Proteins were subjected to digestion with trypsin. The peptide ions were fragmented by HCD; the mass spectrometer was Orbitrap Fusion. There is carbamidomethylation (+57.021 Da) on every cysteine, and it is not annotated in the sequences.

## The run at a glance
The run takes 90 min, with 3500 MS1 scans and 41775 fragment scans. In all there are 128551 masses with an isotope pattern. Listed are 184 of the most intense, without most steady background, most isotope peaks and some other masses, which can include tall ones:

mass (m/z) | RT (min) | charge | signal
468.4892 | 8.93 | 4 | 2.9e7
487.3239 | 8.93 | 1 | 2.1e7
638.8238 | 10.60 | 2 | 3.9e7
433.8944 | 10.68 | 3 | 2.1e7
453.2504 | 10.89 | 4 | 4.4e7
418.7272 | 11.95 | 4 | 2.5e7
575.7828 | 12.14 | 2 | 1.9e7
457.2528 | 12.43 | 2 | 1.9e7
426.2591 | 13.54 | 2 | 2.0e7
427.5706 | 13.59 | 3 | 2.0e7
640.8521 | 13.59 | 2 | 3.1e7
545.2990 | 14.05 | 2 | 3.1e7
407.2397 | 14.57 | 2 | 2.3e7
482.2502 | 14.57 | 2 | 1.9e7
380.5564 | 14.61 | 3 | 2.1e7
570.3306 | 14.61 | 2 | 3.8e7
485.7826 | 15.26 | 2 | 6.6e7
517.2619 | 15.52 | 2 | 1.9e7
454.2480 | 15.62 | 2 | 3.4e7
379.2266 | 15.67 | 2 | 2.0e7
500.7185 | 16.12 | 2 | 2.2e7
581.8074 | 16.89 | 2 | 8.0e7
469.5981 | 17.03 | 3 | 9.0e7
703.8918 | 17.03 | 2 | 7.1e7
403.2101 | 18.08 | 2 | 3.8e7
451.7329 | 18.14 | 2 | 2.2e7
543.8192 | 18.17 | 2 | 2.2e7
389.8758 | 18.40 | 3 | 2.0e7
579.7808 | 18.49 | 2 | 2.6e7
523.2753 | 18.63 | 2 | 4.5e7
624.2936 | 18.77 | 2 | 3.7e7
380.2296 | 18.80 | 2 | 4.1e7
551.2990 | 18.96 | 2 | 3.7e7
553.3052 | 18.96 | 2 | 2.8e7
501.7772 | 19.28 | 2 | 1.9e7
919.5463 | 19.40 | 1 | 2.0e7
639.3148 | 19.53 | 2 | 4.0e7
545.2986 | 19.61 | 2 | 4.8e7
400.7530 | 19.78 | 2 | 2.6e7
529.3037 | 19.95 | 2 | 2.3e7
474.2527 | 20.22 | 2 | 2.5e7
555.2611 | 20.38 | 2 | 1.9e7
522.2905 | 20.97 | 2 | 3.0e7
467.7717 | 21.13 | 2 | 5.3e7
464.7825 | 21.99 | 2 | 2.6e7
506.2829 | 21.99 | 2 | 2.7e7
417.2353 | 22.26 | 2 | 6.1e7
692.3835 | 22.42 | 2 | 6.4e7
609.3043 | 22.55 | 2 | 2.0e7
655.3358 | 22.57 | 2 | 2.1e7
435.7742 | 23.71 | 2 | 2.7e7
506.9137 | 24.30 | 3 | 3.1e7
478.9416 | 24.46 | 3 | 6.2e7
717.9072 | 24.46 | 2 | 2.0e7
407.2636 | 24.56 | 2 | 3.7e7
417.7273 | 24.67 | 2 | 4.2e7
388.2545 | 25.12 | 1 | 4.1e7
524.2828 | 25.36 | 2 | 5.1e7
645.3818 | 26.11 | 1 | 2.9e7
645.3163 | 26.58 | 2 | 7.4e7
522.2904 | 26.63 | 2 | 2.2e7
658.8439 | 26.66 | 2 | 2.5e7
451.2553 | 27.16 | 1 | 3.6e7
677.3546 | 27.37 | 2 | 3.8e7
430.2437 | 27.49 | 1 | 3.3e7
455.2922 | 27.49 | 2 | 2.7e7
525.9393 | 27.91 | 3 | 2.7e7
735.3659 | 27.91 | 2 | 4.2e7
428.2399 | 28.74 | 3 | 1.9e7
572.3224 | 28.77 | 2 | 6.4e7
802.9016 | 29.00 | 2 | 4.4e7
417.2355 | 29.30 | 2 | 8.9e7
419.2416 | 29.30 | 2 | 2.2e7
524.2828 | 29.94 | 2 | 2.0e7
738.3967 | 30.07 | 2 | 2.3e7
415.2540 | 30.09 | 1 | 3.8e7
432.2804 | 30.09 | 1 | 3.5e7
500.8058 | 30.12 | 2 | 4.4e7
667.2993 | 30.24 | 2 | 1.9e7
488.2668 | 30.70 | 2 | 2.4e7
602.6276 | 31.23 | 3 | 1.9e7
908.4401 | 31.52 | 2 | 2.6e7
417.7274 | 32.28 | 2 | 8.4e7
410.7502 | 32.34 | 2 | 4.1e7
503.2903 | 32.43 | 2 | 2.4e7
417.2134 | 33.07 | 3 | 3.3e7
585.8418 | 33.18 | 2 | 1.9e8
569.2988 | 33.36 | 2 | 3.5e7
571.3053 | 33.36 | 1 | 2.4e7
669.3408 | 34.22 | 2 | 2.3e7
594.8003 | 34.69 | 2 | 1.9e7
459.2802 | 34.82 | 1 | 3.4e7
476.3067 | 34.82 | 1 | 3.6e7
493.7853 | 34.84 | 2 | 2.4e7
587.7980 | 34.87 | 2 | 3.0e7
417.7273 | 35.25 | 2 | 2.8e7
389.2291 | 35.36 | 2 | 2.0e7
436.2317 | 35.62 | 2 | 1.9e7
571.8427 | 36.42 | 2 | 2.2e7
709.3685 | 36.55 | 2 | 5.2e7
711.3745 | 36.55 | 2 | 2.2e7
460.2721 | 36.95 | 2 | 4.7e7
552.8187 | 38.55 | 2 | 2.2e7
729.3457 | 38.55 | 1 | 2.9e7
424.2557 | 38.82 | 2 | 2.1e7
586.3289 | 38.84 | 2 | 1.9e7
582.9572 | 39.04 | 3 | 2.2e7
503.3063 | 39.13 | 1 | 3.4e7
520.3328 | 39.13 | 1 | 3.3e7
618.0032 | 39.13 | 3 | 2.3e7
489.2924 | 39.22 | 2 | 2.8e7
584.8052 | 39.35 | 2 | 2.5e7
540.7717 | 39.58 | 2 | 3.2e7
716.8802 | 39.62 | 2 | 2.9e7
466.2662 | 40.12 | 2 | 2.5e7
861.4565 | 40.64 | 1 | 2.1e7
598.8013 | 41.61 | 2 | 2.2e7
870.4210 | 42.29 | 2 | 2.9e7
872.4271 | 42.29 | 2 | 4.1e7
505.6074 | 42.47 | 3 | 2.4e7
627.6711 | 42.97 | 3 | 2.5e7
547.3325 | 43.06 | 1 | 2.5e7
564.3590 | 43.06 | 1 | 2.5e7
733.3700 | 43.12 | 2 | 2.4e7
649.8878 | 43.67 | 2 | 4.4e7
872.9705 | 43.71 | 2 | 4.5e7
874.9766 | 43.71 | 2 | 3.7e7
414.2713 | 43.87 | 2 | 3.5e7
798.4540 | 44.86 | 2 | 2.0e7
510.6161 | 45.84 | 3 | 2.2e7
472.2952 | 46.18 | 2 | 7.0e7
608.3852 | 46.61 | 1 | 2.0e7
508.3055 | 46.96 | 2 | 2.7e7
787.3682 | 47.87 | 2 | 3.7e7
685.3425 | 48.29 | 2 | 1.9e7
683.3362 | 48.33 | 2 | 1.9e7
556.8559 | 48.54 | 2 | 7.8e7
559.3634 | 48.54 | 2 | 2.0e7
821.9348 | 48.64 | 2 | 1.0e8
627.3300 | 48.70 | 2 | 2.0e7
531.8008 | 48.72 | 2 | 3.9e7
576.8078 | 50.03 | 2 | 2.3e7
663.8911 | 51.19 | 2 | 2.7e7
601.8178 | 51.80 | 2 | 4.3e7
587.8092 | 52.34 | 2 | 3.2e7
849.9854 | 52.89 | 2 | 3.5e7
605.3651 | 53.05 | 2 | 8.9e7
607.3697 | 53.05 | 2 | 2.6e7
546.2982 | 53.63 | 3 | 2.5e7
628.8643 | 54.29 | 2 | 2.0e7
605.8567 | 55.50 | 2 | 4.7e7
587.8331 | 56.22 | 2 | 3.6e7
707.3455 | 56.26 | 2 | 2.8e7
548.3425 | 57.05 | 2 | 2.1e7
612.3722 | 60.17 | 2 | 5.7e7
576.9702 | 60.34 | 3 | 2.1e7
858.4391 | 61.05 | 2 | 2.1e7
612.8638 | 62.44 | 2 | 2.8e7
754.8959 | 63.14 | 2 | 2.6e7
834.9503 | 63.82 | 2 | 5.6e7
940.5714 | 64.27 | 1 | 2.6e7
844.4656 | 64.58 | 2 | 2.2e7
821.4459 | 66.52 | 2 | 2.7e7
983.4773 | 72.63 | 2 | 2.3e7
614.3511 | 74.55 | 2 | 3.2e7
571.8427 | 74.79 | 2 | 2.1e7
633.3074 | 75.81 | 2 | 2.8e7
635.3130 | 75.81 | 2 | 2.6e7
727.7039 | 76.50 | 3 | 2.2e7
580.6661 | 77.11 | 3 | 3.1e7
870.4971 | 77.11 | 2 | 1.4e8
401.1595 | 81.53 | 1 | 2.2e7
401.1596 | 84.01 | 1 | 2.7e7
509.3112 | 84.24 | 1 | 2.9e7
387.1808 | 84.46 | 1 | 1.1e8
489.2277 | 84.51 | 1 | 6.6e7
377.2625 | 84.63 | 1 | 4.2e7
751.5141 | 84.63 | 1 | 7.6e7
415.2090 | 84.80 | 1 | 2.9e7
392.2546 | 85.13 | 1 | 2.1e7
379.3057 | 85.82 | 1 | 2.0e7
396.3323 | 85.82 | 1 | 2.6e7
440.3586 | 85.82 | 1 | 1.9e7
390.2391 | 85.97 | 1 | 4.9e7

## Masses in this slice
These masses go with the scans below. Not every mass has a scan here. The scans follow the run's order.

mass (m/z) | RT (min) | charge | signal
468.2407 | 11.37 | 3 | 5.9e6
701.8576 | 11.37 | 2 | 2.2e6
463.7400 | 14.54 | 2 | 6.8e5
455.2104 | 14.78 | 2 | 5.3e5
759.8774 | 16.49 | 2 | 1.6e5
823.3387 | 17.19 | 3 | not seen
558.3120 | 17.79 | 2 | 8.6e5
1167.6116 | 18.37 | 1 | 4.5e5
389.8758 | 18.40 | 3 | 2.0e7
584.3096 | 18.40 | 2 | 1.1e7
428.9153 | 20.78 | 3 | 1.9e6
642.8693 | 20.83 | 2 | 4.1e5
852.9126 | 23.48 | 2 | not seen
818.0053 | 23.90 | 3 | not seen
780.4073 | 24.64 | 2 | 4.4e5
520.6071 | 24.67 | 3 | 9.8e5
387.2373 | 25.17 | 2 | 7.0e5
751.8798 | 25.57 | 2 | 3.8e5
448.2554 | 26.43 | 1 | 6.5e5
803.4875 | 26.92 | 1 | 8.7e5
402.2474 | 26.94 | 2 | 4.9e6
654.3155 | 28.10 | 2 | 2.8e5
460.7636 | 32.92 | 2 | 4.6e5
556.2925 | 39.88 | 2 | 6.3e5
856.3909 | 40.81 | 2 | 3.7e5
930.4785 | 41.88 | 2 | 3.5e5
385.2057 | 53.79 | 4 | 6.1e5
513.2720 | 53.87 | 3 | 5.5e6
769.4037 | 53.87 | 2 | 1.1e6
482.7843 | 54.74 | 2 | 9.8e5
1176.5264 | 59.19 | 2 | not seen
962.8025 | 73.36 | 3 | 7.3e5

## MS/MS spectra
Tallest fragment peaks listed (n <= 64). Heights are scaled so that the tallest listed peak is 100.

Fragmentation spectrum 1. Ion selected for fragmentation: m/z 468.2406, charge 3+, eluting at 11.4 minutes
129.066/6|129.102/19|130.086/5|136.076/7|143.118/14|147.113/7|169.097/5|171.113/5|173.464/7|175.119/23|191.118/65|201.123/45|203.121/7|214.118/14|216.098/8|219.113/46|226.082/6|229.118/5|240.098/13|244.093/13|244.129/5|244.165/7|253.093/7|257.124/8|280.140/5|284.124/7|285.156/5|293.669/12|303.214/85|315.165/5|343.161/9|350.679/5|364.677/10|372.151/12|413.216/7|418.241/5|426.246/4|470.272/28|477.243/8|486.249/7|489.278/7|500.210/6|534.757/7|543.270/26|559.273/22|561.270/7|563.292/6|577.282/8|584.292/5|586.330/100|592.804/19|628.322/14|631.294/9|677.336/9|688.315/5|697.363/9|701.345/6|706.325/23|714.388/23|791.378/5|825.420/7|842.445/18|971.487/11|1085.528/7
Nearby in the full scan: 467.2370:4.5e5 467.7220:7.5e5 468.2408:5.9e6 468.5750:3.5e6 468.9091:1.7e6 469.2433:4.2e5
Likeliest peptide: FAVNEQQPADKR
Confidence: 0.99
Other contenders: n/a
Annotation: {"143.118": "int(AV-CO)", "169.097": "int(PA)", "171.113": "int(AV)", "175.119": "y1+", "191.118": "a2+", "214.118": "int(VN)", "216.098": "int(NE-CO)", "219.113": "b2+", "226.082": "int(NE-H2O)", "244.093": "int(NE)", "244.129": "int(DK)", "257.124": "int(QQ)", "284.124": "int(PAD)", "285.156": "y5-NH3++", "293.669": "y5++", "303.214": "y2+", "315.165": "int(ADK)", "343.161": "int(VNE)", "372.151": "int(NEQ)", "413.216": "y7-NH3++", "418.241": "y3+", "477.243": "y8-H2O++", "486.249": "y8++", "489.278": "y4+", "500.210": "int(NEQQ)", "534.757": "y9-NH3++", "543.270": "y9++", "561.270": "b5+", "584.292": "y10-NH3++", "586.330": "y5+", "592.804": "y10++", "628.322": "y11++", "697.363": "y6-NH3+", "714.388": "y6+", "825.420": "y7-NH3+", "842.445": "y7+", "971.487": "y8+", "1085.528": "y9+"}

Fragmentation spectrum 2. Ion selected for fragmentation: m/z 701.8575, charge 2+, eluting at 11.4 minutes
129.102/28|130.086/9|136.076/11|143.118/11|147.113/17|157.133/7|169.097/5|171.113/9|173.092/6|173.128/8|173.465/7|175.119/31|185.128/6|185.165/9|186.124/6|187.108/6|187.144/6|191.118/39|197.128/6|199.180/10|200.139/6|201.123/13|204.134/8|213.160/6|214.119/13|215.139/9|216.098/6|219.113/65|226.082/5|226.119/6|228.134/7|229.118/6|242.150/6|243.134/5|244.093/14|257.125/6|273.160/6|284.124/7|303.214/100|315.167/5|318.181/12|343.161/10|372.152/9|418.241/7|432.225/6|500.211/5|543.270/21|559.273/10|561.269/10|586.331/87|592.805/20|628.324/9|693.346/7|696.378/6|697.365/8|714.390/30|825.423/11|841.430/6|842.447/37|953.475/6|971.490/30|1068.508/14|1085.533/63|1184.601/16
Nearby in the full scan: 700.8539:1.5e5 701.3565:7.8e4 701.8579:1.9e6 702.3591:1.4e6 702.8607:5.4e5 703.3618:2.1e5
Same neutral mass as scan 1, in a different charge state and at about the same time. Shared peaks include that scan's y5+, y6+, y7+, y8+, y9+, y9++, y10++ and y11++.
Likeliest peptide: FAVNEQQPADKR
Confidence: 0.99
Other contenders: n/a
Annotation: {"143.118": "int(AV-CO)", "169.097": "int(PA)", "171.113": "int(AV)", "175.119": "y1+", "186.124": "int(VN-CO)", "191.118": "a2+", "214.119": "int(VN)", "216.098": "int(NE-CO)", "219.113": "b2+", "226.082": "int(NE-H2O)", "226.119": "int(QP)", "244.093": "int(NE)", "257.125": "int(QQ)", "284.124": "int(PAD)", "303.214": "y2+", "315.167": "int(ADK)", "318.181": "b3+", "343.161": "int(VNE)", "372.152": "int(NEQ)", "418.241": "y3+", "432.225": "b4+", "500.211": "int(NEQQ)", "543.270": "y9++", "561.269": "b5+", "586.331": "y5+", "592.805": "y10++", "628.324": "y11++", "693.346": "p-NH3++", "696.378": "y6-H2O+", "697.365": "y6-NH3+", "714.390": "y6+", "825.423": "y7-NH3+", "842.447": "y7+", "953.475": "y8-H2O+", "971.490": "y8+", "1068.508": "y9-NH3+", "1085.533": "y9+", "1184.601": "y10+"}

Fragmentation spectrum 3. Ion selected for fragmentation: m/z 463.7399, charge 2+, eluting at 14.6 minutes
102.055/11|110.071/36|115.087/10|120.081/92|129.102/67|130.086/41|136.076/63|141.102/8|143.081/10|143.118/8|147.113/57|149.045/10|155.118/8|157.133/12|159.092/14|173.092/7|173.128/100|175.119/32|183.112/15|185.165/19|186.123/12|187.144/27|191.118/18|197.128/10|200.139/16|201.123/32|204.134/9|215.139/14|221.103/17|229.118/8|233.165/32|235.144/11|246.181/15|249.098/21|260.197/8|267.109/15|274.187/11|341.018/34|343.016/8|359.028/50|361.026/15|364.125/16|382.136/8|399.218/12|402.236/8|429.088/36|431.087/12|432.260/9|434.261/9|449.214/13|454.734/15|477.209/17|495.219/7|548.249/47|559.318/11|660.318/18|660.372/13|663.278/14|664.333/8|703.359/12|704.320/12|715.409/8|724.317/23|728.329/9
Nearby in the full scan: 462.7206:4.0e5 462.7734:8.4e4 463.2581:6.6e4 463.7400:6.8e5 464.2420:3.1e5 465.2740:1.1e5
Likeliest peptide: EHDIWVK
Confidence: 0.99
Other contenders: n/a
Annotation: {"102.055": "a1+", "110.071": "imm. H", "129.102": "y1-H2O+", "130.086": "y1-NH3+", "147.113": "y1+", "159.092": "imm. W", "246.181": "y2+", "249.098": "b2-H2O+", "267.109": "b2+", "364.125": "b3-H2O+", "382.136": "b3+", "399.218": "y6++", "432.260": "y3+", "454.734": "p-H2O++", "477.209": "b4-H2O+", "495.219": "b4+", "660.372": "y5+"}

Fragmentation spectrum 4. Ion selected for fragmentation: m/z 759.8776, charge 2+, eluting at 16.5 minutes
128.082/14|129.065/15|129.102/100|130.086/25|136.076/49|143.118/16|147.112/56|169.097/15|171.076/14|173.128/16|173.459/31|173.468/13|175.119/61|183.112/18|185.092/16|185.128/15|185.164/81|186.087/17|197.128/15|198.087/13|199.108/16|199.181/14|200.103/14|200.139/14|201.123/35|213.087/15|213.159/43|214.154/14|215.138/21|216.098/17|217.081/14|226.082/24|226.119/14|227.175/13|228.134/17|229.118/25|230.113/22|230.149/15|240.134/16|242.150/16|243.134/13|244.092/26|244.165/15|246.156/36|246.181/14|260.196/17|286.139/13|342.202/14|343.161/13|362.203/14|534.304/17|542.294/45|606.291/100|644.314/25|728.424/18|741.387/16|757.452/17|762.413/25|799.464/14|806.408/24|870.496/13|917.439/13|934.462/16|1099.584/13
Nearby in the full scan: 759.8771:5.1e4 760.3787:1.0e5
Likeliest peptide: LVENEQSLPM[Oxidation]SQK
Confidence: 0.95
Other contenders: n/a
Annotation: {"129.102": "y1-H2O+", "130.086": "y1-NH3+", "147.112": "y1+", "185.164": "a2+", "213.159": "b2+", "342.202": "b3+", "343.161": "int(VEN)", "362.203": "y3+", "542.294": "y5-CH4SO+", "606.291": "y5+", "806.408": "y7+", "917.439": "y8-NH3+", "934.462": "y8+"}

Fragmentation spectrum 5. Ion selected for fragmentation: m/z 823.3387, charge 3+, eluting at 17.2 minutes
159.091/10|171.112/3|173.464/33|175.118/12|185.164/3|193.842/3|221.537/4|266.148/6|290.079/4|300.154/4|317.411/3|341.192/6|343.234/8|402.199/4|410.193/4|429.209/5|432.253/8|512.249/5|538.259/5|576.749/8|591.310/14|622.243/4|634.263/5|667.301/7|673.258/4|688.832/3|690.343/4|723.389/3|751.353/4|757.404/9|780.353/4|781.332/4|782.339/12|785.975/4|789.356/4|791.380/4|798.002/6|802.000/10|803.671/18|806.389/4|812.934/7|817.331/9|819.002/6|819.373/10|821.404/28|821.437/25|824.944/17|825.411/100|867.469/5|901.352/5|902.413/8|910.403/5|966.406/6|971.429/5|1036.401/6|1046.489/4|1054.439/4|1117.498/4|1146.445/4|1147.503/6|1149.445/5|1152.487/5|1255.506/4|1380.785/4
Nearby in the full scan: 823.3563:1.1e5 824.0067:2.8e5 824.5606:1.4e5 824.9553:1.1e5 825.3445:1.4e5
Likeliest peptide: IGETHEGDSQM[Oxidation]DWM[Oxidation]EEEKER
Confidence: 0.99
Other contenders: n/a
Annotation: {"159.091": "imm. W", "171.112": "b2+", "175.118": "y1+", "300.154": "b3+", "410.193": "y6++", "432.253": "y3+", "538.259": "b5+", "576.749": "y8++", "634.263": "y9++", "667.301": "b6+", "690.343": "y5+", "802.000": "p-CH4SO+++", "817.331": "p-H2O+++", "819.373": "y6+", "901.352": "y14++", "902.413": "y7-CH4SO+", "966.406": "y7+", "1054.439": "b10+", "1149.445": "y18++", "1152.487": "y8+"}

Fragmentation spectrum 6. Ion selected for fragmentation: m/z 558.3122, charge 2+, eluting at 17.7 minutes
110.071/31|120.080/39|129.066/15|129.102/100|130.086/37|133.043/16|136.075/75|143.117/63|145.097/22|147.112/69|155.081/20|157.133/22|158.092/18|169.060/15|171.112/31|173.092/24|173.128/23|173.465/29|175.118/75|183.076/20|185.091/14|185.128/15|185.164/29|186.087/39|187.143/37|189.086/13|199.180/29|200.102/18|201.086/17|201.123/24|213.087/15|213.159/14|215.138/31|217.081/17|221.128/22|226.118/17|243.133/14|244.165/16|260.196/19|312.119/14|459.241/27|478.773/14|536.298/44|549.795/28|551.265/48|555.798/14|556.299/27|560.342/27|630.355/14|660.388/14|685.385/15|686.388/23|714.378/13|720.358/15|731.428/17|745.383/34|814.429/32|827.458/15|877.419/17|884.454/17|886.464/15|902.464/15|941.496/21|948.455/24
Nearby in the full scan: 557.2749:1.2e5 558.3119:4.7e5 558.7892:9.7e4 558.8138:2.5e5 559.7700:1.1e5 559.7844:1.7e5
Likeliest peptide: TLRDEVINR
Confidence: 0.99
Other contenders: n/a
Annotation: {"158.092": "y1-NH3+", "175.118": "y1+", "187.143": "a2+", "215.138": "b2+", "549.795": "p-NH3++", "630.355": "y5+", "714.378": "b6+", "745.383": "y6+", "827.458": "b7+", "884.454": "y7-NH3+", "941.496": "b8+"}

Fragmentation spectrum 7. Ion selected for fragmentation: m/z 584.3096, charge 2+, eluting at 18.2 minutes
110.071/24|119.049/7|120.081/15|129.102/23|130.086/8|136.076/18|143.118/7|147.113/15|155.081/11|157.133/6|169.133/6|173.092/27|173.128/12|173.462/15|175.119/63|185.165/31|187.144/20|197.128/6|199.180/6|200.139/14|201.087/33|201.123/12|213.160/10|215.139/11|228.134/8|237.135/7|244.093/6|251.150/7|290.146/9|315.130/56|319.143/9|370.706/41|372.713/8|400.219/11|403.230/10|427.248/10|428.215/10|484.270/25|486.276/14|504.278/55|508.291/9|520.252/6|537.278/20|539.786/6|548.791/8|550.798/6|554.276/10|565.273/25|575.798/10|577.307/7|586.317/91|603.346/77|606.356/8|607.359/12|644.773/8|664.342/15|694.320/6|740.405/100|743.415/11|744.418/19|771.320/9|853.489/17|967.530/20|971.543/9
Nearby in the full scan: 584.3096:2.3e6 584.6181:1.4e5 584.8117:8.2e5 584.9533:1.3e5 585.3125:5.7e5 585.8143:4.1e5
Likeliest peptide: AENLHVTLDR
Confidence: 0.99
Other contenders: n/a
Annotation: {"110.071": "imm. H", "173.092": "a2+", "173.128": "int(VT-CO)", "175.119": "y1+", "187.144": "int(TL-CO)", "197.128": "int(TL-H2O)", "200.139": "int(NL-CO)", "201.087": "b2+", "201.123": "int(VT)", "215.139": "int(TL)", "228.134": "int(NL)", "237.135": "int(HV)", "244.093": "int(EN)", "251.150": "int(LH)", "290.146": "y2+", "315.130": "b3+", "370.706": "y6++", "400.219": "a4+", "403.230": "y3+", "427.248": "y7++", "428.215": "b4+", "484.270": "y8++", "504.278": "y4+", "537.278": "a5+", "539.786": "y9-H2O++", "548.791": "y9++", "565.273": "b5+", "575.798": "p-NH3++", "586.317": "y5-NH3+", "603.346": "y5+", "664.342": "b6+", "740.405": "y6+", "853.489": "y7+", "967.530": "y8+"}

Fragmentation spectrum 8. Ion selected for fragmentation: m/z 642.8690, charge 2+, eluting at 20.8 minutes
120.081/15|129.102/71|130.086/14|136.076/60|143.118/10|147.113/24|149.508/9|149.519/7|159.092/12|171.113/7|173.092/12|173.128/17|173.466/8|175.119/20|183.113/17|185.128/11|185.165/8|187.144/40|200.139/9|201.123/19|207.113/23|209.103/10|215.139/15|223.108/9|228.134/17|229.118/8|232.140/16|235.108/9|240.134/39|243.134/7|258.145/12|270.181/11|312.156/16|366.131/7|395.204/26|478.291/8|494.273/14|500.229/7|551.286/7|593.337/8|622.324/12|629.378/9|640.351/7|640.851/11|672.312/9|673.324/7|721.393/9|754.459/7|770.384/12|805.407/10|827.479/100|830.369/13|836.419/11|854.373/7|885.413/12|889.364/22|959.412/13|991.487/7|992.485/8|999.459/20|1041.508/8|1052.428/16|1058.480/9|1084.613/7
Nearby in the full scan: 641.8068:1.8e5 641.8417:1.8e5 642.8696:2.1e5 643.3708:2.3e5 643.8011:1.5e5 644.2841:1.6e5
Likeliest peptide: VTEKPTPIFPR
Confidence: 0.99
Other contenders: n/a
Annotation: {"120.081": "imm. F", "173.128": "a2+", "175.119": "y1+", "183.113": "b2-H2O+", "201.123": "b2+", "312.156": "b3-H2O+", "478.291": "y8++", "593.337": "y10++", "629.378": "y5+", "827.479": "y7+", "1084.613": "y9+"}

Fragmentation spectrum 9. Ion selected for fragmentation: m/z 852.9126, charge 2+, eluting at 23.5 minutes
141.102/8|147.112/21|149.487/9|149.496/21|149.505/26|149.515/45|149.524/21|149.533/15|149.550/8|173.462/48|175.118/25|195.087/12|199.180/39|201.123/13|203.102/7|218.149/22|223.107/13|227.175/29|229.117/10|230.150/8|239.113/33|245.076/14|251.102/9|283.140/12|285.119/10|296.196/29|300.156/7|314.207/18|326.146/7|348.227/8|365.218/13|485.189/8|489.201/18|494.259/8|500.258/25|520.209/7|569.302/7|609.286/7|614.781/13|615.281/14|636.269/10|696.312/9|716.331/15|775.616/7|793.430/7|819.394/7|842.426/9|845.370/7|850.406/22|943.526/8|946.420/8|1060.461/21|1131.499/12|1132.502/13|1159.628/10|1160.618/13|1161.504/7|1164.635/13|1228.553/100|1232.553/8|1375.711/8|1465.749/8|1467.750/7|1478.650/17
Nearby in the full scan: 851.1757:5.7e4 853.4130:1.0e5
Likeliest peptide: LISYPANTESEPNNR
Confidence: 0.99
Other contenders: n/a
Annotation: {"175.118": "y1+", "199.180": "a2+", "227.175": "b2+", "283.140": "int(PAN)", "296.196": "b3-H2O+", "314.207": "b3+", "326.146": "int(PNN)", "500.258": "y4+", "614.781": "y11++", "615.281": "y11++ isotope", "696.312": "y12++", "716.331": "y6+", "845.370": "y7+", "946.420": "y8+", "1060.461": "y9+", "1131.499": "y10+", "1132.502": "y10+ isotope", "1228.553": "y11+", "1478.650": "y13+"}

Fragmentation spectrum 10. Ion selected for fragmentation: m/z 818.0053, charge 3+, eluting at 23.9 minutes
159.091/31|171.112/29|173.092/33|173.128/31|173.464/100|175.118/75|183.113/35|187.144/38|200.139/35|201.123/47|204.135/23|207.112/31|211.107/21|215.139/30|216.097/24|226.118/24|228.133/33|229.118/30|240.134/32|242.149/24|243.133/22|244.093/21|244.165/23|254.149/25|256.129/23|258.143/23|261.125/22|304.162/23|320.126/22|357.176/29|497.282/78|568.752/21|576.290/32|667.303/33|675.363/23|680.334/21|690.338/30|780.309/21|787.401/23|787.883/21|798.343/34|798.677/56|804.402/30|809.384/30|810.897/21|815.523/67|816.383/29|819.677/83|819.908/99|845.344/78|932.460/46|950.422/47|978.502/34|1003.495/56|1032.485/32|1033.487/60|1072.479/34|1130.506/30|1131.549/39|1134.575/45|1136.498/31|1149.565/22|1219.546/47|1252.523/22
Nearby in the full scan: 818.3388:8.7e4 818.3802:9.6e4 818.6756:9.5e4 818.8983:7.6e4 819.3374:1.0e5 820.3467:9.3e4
Compared with scan 5, this peptide measures about 16.00 Da lighter. Shared peaks include that scan's b2+, b6+, y1+ and y5+. Moved by the same mass, divided by the ion's charge: scan 5's y7+ to 950.422, y8+ to 1136.498, y8++ to 568.752.
Likeliest peptide: IGETHEGDSQM[Oxidation]DWMEEEKER
Confidence: 0.90
Other contenders: n/a
Annotation: {"159.091": "imm. W", "171.112": "b2+", "175.118": "y1+", "304.162": "y2+", "568.752": "y8++", "667.303": "b6+", "690.338": "y5+", "780.309": "y19+++", "950.422": "y7+", "1136.498": "y8+"}

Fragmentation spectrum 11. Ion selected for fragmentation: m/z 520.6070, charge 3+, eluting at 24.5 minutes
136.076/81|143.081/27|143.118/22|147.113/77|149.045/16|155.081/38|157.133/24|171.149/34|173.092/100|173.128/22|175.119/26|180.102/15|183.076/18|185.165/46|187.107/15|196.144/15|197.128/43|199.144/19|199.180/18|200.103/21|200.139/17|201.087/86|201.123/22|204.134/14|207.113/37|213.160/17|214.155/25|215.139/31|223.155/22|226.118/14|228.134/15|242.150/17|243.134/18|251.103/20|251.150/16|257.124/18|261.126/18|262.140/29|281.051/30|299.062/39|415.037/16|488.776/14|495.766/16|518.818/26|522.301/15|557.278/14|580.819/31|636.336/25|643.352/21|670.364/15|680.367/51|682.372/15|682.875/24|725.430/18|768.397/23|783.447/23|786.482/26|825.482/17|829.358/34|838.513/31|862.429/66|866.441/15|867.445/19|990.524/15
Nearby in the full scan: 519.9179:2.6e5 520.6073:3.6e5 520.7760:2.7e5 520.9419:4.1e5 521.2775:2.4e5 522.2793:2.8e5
Likeliest peptide: AEAQGIKPQEFVDK
Confidence: 0.90
Other contenders: n/a
Annotation: {"147.113": "y1+", "173.092": "a2+", "183.076": "b2-H2O+", "201.087": "b2+", "257.124": "int(AQG)", "262.140": "y2+", "495.766": "y8++", "580.819": "y10++", "636.336": "y11-NH3++", "680.367": "y12++", "862.429": "y7+", "990.524": "y8+"}

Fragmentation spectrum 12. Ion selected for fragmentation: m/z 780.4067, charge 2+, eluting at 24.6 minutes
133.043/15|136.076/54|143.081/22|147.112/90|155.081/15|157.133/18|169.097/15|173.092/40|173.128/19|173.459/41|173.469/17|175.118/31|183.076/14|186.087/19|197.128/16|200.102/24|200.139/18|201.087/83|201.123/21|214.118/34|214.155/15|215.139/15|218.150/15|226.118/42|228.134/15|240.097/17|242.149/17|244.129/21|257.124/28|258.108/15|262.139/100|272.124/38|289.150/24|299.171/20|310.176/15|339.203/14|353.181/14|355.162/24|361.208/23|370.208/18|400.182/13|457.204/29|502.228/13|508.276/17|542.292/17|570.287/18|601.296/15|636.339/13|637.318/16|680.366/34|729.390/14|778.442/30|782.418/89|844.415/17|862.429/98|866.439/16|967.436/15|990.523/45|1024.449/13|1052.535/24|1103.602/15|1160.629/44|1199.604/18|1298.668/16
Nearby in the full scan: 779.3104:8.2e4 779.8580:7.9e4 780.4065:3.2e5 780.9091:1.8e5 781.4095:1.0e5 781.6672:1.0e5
The same neutral mass as scan 11, at another charge and at about the same time. Shared peaks include scan 11's b2+, y1+, y2+, y7+, y8+ and y12++.
Likeliest peptide: AEAQGIKPQEFVDK
Confidence: 0.99
Other contenders: n/a
Annotation: {"147.112": "y1+", "173.092": "a2+", "183.076": "b2-H2O+", "186.087": "int(QG)", "200.102": "int(AQ)", "201.087": "b2+", "226.118": "int(PQ)", "240.097": "int(QE-H2O)", "244.129": "a3+", "257.124": "int(AQG)", "258.108": "int(QE)", "262.139": "y2+", "272.124": "b3+", "299.171": "int(QGI)", "355.162": "int(PQE)", "361.208": "y3+", "370.208": "int(AQGI)", "400.182": "b4+", "457.204": "b5+", "502.228": "int(PQEF)", "508.276": "y4+", "542.292": "a6+", "570.287": "b6+", "601.296": "int(PQEFV)", "636.339": "y11-NH3++", "637.318": "y5+", "680.366": "y12++", "844.415": "y7-H2O+", "862.429": "y7+", "990.523": "y8+", "1052.535": "b10+", "1103.602": "y9+", "1160.629": "y10+", "1199.604": "b11+", "1298.668": "b12+"}

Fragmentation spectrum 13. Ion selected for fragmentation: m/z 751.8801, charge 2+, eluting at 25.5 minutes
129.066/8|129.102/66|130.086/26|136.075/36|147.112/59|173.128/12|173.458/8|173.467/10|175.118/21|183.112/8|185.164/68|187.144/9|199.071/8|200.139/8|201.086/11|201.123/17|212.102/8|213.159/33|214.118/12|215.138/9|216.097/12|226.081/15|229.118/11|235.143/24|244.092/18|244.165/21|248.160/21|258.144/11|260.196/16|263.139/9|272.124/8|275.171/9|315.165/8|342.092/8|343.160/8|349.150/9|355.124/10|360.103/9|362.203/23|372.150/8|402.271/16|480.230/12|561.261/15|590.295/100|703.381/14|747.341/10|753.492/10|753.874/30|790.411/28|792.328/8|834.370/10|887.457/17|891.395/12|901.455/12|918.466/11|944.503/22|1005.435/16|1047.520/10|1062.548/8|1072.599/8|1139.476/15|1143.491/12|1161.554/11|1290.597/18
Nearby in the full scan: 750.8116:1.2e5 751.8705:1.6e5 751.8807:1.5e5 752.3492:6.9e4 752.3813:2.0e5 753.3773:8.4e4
Compared with scan 4, the neutral mass is about 16.00 Da lighter. Shared peaks include scan 4's b2+, y1+ and y3+. Moved by the same mass: scan 4's y5+ to 590.295, y7+ to 790.411, y8+ to 918.466.
Likeliest peptide: LVENEQSLPMSQK
Confidence: 0.99
Other contenders: n/a
Annotation: {"129.102": "y1-H2O+", "130.086": "y1-NH3+", "147.112": "y1+", "185.164": "a2+", "213.159": "b2+", "258.144": "y2-NH3+", "275.171": "y2+", "343.160": "int(VEN)", "362.203": "y3+", "372.150": "int(NEQ)", "590.295": "y5+", "703.381": "y6+", "790.411": "y7+", "918.466": "y8+", "1047.520": "y9+", "1161.554": "y10+", "1290.597": "y11+"}

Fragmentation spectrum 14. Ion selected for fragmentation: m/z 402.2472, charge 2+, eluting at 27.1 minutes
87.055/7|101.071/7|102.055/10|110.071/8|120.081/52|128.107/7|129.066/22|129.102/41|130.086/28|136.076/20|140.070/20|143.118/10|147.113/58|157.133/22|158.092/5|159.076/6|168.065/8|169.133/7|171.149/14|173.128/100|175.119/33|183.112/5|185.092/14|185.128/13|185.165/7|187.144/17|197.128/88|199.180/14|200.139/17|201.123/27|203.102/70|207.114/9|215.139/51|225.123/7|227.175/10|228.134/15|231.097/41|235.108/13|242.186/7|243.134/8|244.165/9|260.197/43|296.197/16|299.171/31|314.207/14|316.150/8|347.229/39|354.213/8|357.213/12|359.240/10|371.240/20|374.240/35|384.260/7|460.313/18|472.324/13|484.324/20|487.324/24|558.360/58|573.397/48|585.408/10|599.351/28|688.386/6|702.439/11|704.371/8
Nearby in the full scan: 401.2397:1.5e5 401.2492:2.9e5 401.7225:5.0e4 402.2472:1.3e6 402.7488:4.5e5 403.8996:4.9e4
Likeliest peptide: TELISIK
Confidence: 0.90
Other contenders: n/a
Annotation: {"102.055": "imm. E", "129.102": "y1-H2O+", "130.086": "y1-NH3+", "147.113": "y1+", "203.102": "a2+", "231.097": "b2+", "242.186": "y2-H2O+", "260.197": "y2+", "296.197": "int(LIS-H2O)", "314.207": "int(LIS)", "347.229": "y3+", "460.313": "y4+", "573.397": "y5+", "702.439": "y6+"}

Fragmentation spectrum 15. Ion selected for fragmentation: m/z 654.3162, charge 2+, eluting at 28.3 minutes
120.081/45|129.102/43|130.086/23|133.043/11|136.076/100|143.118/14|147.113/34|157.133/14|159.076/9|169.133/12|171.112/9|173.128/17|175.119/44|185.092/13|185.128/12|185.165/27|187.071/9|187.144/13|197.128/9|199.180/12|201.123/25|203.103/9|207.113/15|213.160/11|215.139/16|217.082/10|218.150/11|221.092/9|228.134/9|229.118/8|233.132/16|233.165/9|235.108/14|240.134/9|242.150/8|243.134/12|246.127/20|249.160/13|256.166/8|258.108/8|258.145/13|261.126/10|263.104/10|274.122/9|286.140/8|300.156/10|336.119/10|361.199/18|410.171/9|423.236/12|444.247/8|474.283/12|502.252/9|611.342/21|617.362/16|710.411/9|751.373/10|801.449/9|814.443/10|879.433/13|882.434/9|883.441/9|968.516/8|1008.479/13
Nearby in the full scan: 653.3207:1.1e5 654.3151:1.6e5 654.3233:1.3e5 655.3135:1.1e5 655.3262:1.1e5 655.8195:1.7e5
Likeliest peptide: ADIEQNDVTFR
Confidence: 0.99
Other contenders: n/a
Annotation: {"120.081": "imm. F", "159.076": "a2+", "175.119": "y1+", "187.071": "b2+", "300.156": "b3+", "423.236": "y3+", "751.373": "y6+", "879.433": "y7+", "1008.479": "y8+"}

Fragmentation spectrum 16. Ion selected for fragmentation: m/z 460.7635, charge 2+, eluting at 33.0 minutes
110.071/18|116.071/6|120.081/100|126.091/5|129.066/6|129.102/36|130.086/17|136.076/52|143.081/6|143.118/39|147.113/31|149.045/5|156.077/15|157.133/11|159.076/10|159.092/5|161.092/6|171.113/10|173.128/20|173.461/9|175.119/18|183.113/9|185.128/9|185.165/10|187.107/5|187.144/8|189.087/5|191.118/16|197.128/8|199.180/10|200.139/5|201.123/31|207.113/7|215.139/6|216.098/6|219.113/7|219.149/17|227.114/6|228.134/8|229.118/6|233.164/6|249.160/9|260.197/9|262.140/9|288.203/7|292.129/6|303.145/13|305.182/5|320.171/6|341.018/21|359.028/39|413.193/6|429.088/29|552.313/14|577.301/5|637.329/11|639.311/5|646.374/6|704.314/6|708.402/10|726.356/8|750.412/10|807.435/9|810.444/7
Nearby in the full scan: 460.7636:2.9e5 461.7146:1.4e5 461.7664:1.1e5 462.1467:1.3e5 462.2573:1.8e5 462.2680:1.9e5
Likeliest peptide: GIINFAASK
Confidence: 0.75
Other contenders: n/a
Annotation: {"120.081": "imm. F", "129.102": "y1-H2O+", "130.086": "y1-NH3+", "143.118": "a2+", "147.113": "y1+", "171.113": "b2+", "305.182": "y3+", "637.329": "y6+", "750.412": "y7+"}

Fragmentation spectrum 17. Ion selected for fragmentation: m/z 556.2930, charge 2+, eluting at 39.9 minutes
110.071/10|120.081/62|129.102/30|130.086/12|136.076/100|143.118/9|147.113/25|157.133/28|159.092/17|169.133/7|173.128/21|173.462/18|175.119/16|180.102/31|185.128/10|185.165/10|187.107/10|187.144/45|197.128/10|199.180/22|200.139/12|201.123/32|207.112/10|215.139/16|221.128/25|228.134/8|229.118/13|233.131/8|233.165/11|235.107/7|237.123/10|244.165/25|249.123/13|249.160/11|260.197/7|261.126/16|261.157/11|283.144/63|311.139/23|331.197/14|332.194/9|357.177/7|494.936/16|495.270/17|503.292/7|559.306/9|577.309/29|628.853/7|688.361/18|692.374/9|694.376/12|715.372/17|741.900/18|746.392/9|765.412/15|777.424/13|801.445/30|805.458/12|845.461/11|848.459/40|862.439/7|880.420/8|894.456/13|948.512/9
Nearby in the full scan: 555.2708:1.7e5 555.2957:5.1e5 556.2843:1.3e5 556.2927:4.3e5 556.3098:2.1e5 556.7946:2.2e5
Likeliest peptide: YFINELANK
Confidence: 0.99
Other contenders: n/a
Annotation: {"120.081": "imm. F", "129.102": "y1-H2O+", "130.086": "y1-NH3+", "136.076": "imm. Y", "147.113": "y1+", "261.157": "y2+", "283.144": "a2+", "311.139": "b2+", "332.194": "y3+", "357.177": "int(INE)", "688.361": "y6+", "801.445": "y7+", "948.512": "y8+"}

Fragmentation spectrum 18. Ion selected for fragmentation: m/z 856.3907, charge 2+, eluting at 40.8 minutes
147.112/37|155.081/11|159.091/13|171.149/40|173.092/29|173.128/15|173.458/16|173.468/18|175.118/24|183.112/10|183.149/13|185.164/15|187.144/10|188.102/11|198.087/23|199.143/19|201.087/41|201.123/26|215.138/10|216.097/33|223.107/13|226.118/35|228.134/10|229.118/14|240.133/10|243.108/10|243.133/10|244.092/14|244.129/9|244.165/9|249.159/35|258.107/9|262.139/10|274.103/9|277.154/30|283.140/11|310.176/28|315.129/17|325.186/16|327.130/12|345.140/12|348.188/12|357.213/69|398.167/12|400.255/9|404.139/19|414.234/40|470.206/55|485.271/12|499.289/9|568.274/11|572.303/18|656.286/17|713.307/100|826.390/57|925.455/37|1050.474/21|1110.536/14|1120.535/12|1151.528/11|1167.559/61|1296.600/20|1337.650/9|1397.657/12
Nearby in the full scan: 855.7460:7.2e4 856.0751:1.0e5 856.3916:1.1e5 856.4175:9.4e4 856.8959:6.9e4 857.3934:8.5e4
Likeliest peptide: AENTEGGQVIGWCYK
Confidence: 0.99
Other contenders: n/a
Annotation: {"147.112": "y1+", "159.091": "imm. W", "173.092": "a2+", "201.087": "b2+", "243.108": "int(GGQ)", "244.092": "int(EGG)", "310.176": "y2+", "315.129": "b3+", "327.130": "int(ENT-H2O)", "345.140": "int(ENT)", "398.167": "b4-H2O+", "404.139": "int(GWC)", "470.206": "y3+", "656.286": "y4+", "713.307": "y5+", "826.390": "y6+", "925.455": "y7+", "1110.536": "y9+", "1167.559": "y10+", "1296.600": "y11+", "1397.657": "y12+"}

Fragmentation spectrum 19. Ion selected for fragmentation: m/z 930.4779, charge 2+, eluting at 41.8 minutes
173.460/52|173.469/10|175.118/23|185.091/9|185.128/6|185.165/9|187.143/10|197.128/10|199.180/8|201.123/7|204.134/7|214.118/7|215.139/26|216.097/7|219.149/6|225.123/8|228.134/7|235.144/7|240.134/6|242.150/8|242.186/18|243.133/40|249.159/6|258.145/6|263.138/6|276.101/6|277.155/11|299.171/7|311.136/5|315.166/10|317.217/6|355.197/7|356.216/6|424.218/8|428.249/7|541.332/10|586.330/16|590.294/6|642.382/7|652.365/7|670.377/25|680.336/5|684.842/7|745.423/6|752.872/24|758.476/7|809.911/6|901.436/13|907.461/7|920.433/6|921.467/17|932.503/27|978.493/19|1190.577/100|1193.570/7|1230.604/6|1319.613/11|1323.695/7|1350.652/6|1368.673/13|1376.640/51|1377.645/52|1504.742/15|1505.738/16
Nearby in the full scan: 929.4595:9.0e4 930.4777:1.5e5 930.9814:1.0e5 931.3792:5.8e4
Likeliest peptide: ELIKGEPDASSFPSGGLR
Confidence: 0.99
Other contenders: n/a
Annotation: {"175.118": "y1+", "185.091": "int(PS)", "215.139": "a2+", "225.123": "b2-H2O+", "228.134": "int(GGL)", "242.186": "int(IK)", "243.133": "b2+", "315.166": "int(KGE)", "356.216": "b3+", "428.249": "int(IKGE)", "541.332": "b5+", "586.330": "y6+", "642.382": "a6+", "652.365": "b6-H2O+", "670.377": "b6+", "752.872": "y15++", "907.461": "y9+", "921.467": "p-H2O++", "978.493": "y10+", "1190.577": "y12+", "1319.613": "y13+", "1376.640": "y14+", "1377.645": "y14+ isotope", "1504.742": "y15+", "1505.738": "y15+ isotope"}

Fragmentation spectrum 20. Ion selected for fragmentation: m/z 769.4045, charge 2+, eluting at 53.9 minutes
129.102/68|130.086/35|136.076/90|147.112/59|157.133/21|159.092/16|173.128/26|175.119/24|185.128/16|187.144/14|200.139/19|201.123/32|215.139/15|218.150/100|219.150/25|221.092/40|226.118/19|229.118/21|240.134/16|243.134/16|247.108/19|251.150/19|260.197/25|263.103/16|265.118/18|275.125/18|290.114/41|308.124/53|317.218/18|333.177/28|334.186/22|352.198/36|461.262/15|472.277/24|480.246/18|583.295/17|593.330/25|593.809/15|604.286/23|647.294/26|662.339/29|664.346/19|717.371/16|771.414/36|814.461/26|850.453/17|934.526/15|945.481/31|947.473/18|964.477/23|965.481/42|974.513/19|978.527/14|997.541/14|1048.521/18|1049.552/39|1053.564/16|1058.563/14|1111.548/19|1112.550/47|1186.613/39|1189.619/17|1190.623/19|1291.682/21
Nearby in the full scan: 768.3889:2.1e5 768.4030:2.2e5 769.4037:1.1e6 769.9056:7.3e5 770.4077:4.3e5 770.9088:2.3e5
Likeliest peptide: LTHHDILDLFDAK
Confidence: 0.99
Other contenders: n/a
Annotation: {"129.102": "y1-H2O+", "130.086": "y1-NH3+", "147.112": "y1+", "187.144": "a2+", "200.139": "y2-H2O+", "201.123": "y2-NH3+", "215.139": "b2+", "218.150": "y2+", "333.177": "y3+", "334.186": "b3-H2O+", "352.198": "b3+", "480.246": "y4+", "593.330": "y5+", "593.809": "y10++", "604.286": "b5+", "662.339": "y11++", "717.371": "b6+", "934.526": "y8+", "945.481": "b8+", "1049.552": "y9+", "1058.563": "b9+", "1186.613": "y10+"}

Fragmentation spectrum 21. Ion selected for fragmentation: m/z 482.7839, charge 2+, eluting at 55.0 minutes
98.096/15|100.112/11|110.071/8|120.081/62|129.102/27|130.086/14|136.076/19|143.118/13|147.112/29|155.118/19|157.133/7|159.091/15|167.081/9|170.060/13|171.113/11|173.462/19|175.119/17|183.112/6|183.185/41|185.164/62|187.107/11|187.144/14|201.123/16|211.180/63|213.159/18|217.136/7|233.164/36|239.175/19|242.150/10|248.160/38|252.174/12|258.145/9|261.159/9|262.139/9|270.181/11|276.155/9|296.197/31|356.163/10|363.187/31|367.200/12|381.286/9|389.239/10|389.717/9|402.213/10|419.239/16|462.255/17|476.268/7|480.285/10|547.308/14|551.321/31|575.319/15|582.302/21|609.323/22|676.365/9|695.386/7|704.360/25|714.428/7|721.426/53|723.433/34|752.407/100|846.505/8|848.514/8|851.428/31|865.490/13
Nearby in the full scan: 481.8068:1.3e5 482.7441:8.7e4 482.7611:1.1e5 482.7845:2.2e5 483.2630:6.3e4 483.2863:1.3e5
Likeliest peptide: VLGLYPFR
Confidence: 0.99
Other contenders: n/a
Annotation: {"120.081": "imm. F", "136.076": "imm. Y", "175.119": "y1+", "185.164": "a2+", "213.159": "b2+", "252.174": "b3-H2O+", "270.181": "b3+", "402.213": "y3-NH3+", "419.239": "y3+", "582.302": "y4+", "695.386": "y5+", "752.407": "y6+", "865.490": "y7+"}

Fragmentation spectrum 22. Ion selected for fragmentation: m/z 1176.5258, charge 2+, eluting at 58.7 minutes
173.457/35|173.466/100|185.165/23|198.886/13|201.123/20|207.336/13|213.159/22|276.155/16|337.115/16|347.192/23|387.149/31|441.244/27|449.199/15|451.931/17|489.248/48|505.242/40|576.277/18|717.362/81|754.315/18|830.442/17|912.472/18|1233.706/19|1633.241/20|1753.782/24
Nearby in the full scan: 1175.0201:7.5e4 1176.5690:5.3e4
Likeliest peptide: AAEDIVN[Deamidated]GCTFDNNLPCIAEK
Confidence: 0.65
Other contenders: AAEDIVNGCTFDNN[Deamidated]LPCIAEK (0.15); AAEDIVNGCTFDN[Deamidated]NLPCIAEK (0.10)
Annotation (top candidate): {"276.155": "y2+", "347.192": "y3+", "387.149": "b4+", "717.362": "y6+", "754.315": "b8-NH3+", "830.442": "y7+"}

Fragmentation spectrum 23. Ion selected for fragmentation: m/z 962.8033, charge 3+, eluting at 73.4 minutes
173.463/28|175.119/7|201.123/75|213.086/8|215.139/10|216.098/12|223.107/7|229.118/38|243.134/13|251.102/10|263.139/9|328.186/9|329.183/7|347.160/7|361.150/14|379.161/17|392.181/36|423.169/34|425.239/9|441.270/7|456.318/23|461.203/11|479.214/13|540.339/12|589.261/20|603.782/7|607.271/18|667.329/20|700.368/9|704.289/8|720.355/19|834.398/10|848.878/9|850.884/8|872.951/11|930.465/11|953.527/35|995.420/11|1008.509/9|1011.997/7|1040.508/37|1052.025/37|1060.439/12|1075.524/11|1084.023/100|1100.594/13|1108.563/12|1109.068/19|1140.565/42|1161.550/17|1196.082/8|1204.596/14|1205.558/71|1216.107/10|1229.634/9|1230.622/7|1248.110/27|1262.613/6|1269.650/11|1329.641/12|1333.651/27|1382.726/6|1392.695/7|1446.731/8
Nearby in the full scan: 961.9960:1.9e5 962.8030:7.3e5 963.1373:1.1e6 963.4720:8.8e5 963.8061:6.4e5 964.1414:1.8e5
Likeliest peptide: DIYSQISGYDNALIKPLGETGSGQGM[Oxidation]R
Confidence: 0.99
Other contenders: n/a
Annotation: {"175.119": "y1+", "201.123": "a2+", "216.098": "int(SQ)", "223.107": "int(YS-CO)", "229.118": "b2+", "251.102": "int(YS)", "329.183": "int(SQI)", "361.150": "int(YSQ-H2O)", "379.161": "int(YSQ)", "392.181": "b3+", "461.203": "b4-H2O+", "479.214": "b4+", "589.261": "b5-H2O+", "607.271": "b5+", "667.329": "y13++", "720.355": "b6+", "872.951": "y17++", "930.465": "y18++", "995.420": "y10+", "1008.509": "y20-CH4SO++", "1011.997": "y19++", "1040.508": "y20++", "1052.025": "y21-CH4SO++", "1084.023": "y21++", "1108.563": "y22-CH4SO++", "1109.068": "y22-CH4SO++ isotope", "1140.565": "y22++", "1196.082": "y23-NH3++", "1204.596": "y23++", "1205.558": "y12+", "1216.107": "y24-CH4SO++", "1248.110": "y24++", "1269.650": "y13-CH4SO+", "1329.641": "y25++", "1333.651": "y13+", "1446.731": "y14+"}

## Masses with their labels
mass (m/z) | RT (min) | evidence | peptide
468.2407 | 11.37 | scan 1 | FAVNEQQPADKR
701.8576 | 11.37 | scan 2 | FAVNEQQPADKR
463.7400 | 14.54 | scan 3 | EHDIWVK
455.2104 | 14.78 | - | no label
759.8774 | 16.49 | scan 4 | LVENEQSLPM[Oxidation]SQK
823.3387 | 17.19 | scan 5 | IGETHEGDSQM[Oxidation]DWM[Oxidation]EEEKER
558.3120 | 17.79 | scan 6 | TLRDEVINR
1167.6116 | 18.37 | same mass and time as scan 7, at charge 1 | AENLHVTLDR
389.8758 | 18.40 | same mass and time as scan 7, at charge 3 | AENLHVTLDR
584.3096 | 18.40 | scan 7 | AENLHVTLDR
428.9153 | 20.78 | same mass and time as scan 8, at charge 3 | VTEKPTPIFPR
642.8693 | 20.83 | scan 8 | VTEKPTPIFPR
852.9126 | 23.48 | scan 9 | LISYPANTESEPNNR
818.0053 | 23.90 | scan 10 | IGETHEGDSQM[Oxidation]DWMEEEKER
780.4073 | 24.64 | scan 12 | AEAQGIKPQEFVDK
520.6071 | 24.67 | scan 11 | AEAQGIKPQEFVDK
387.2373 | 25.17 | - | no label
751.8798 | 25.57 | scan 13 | LVENEQSLPMSQK
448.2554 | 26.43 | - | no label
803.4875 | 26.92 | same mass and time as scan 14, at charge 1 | TELISIK
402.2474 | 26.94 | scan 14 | TELISIK
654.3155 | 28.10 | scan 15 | ADIEQNDVTFR
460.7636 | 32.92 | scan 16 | GIINFAASK (uncertain)
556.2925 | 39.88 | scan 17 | YFINELANK
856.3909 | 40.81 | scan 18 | AENTEGGQVIGWCYK
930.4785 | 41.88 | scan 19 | ELIKGEPDASSFPSGGLR
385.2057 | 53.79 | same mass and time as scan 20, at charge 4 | LTHHDILDLFDAK
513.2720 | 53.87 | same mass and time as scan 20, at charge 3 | LTHHDILDLFDAK
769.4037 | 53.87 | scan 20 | LTHHDILDLFDAK
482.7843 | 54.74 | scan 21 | VLGLYPFR
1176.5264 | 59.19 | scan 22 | AAEDIVN[Deamidated]GCTFDNNLPCIAEK (uncertain)
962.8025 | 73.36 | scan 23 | DIYSQISGYDNALIKPLGETGSGQGM[Oxidation]R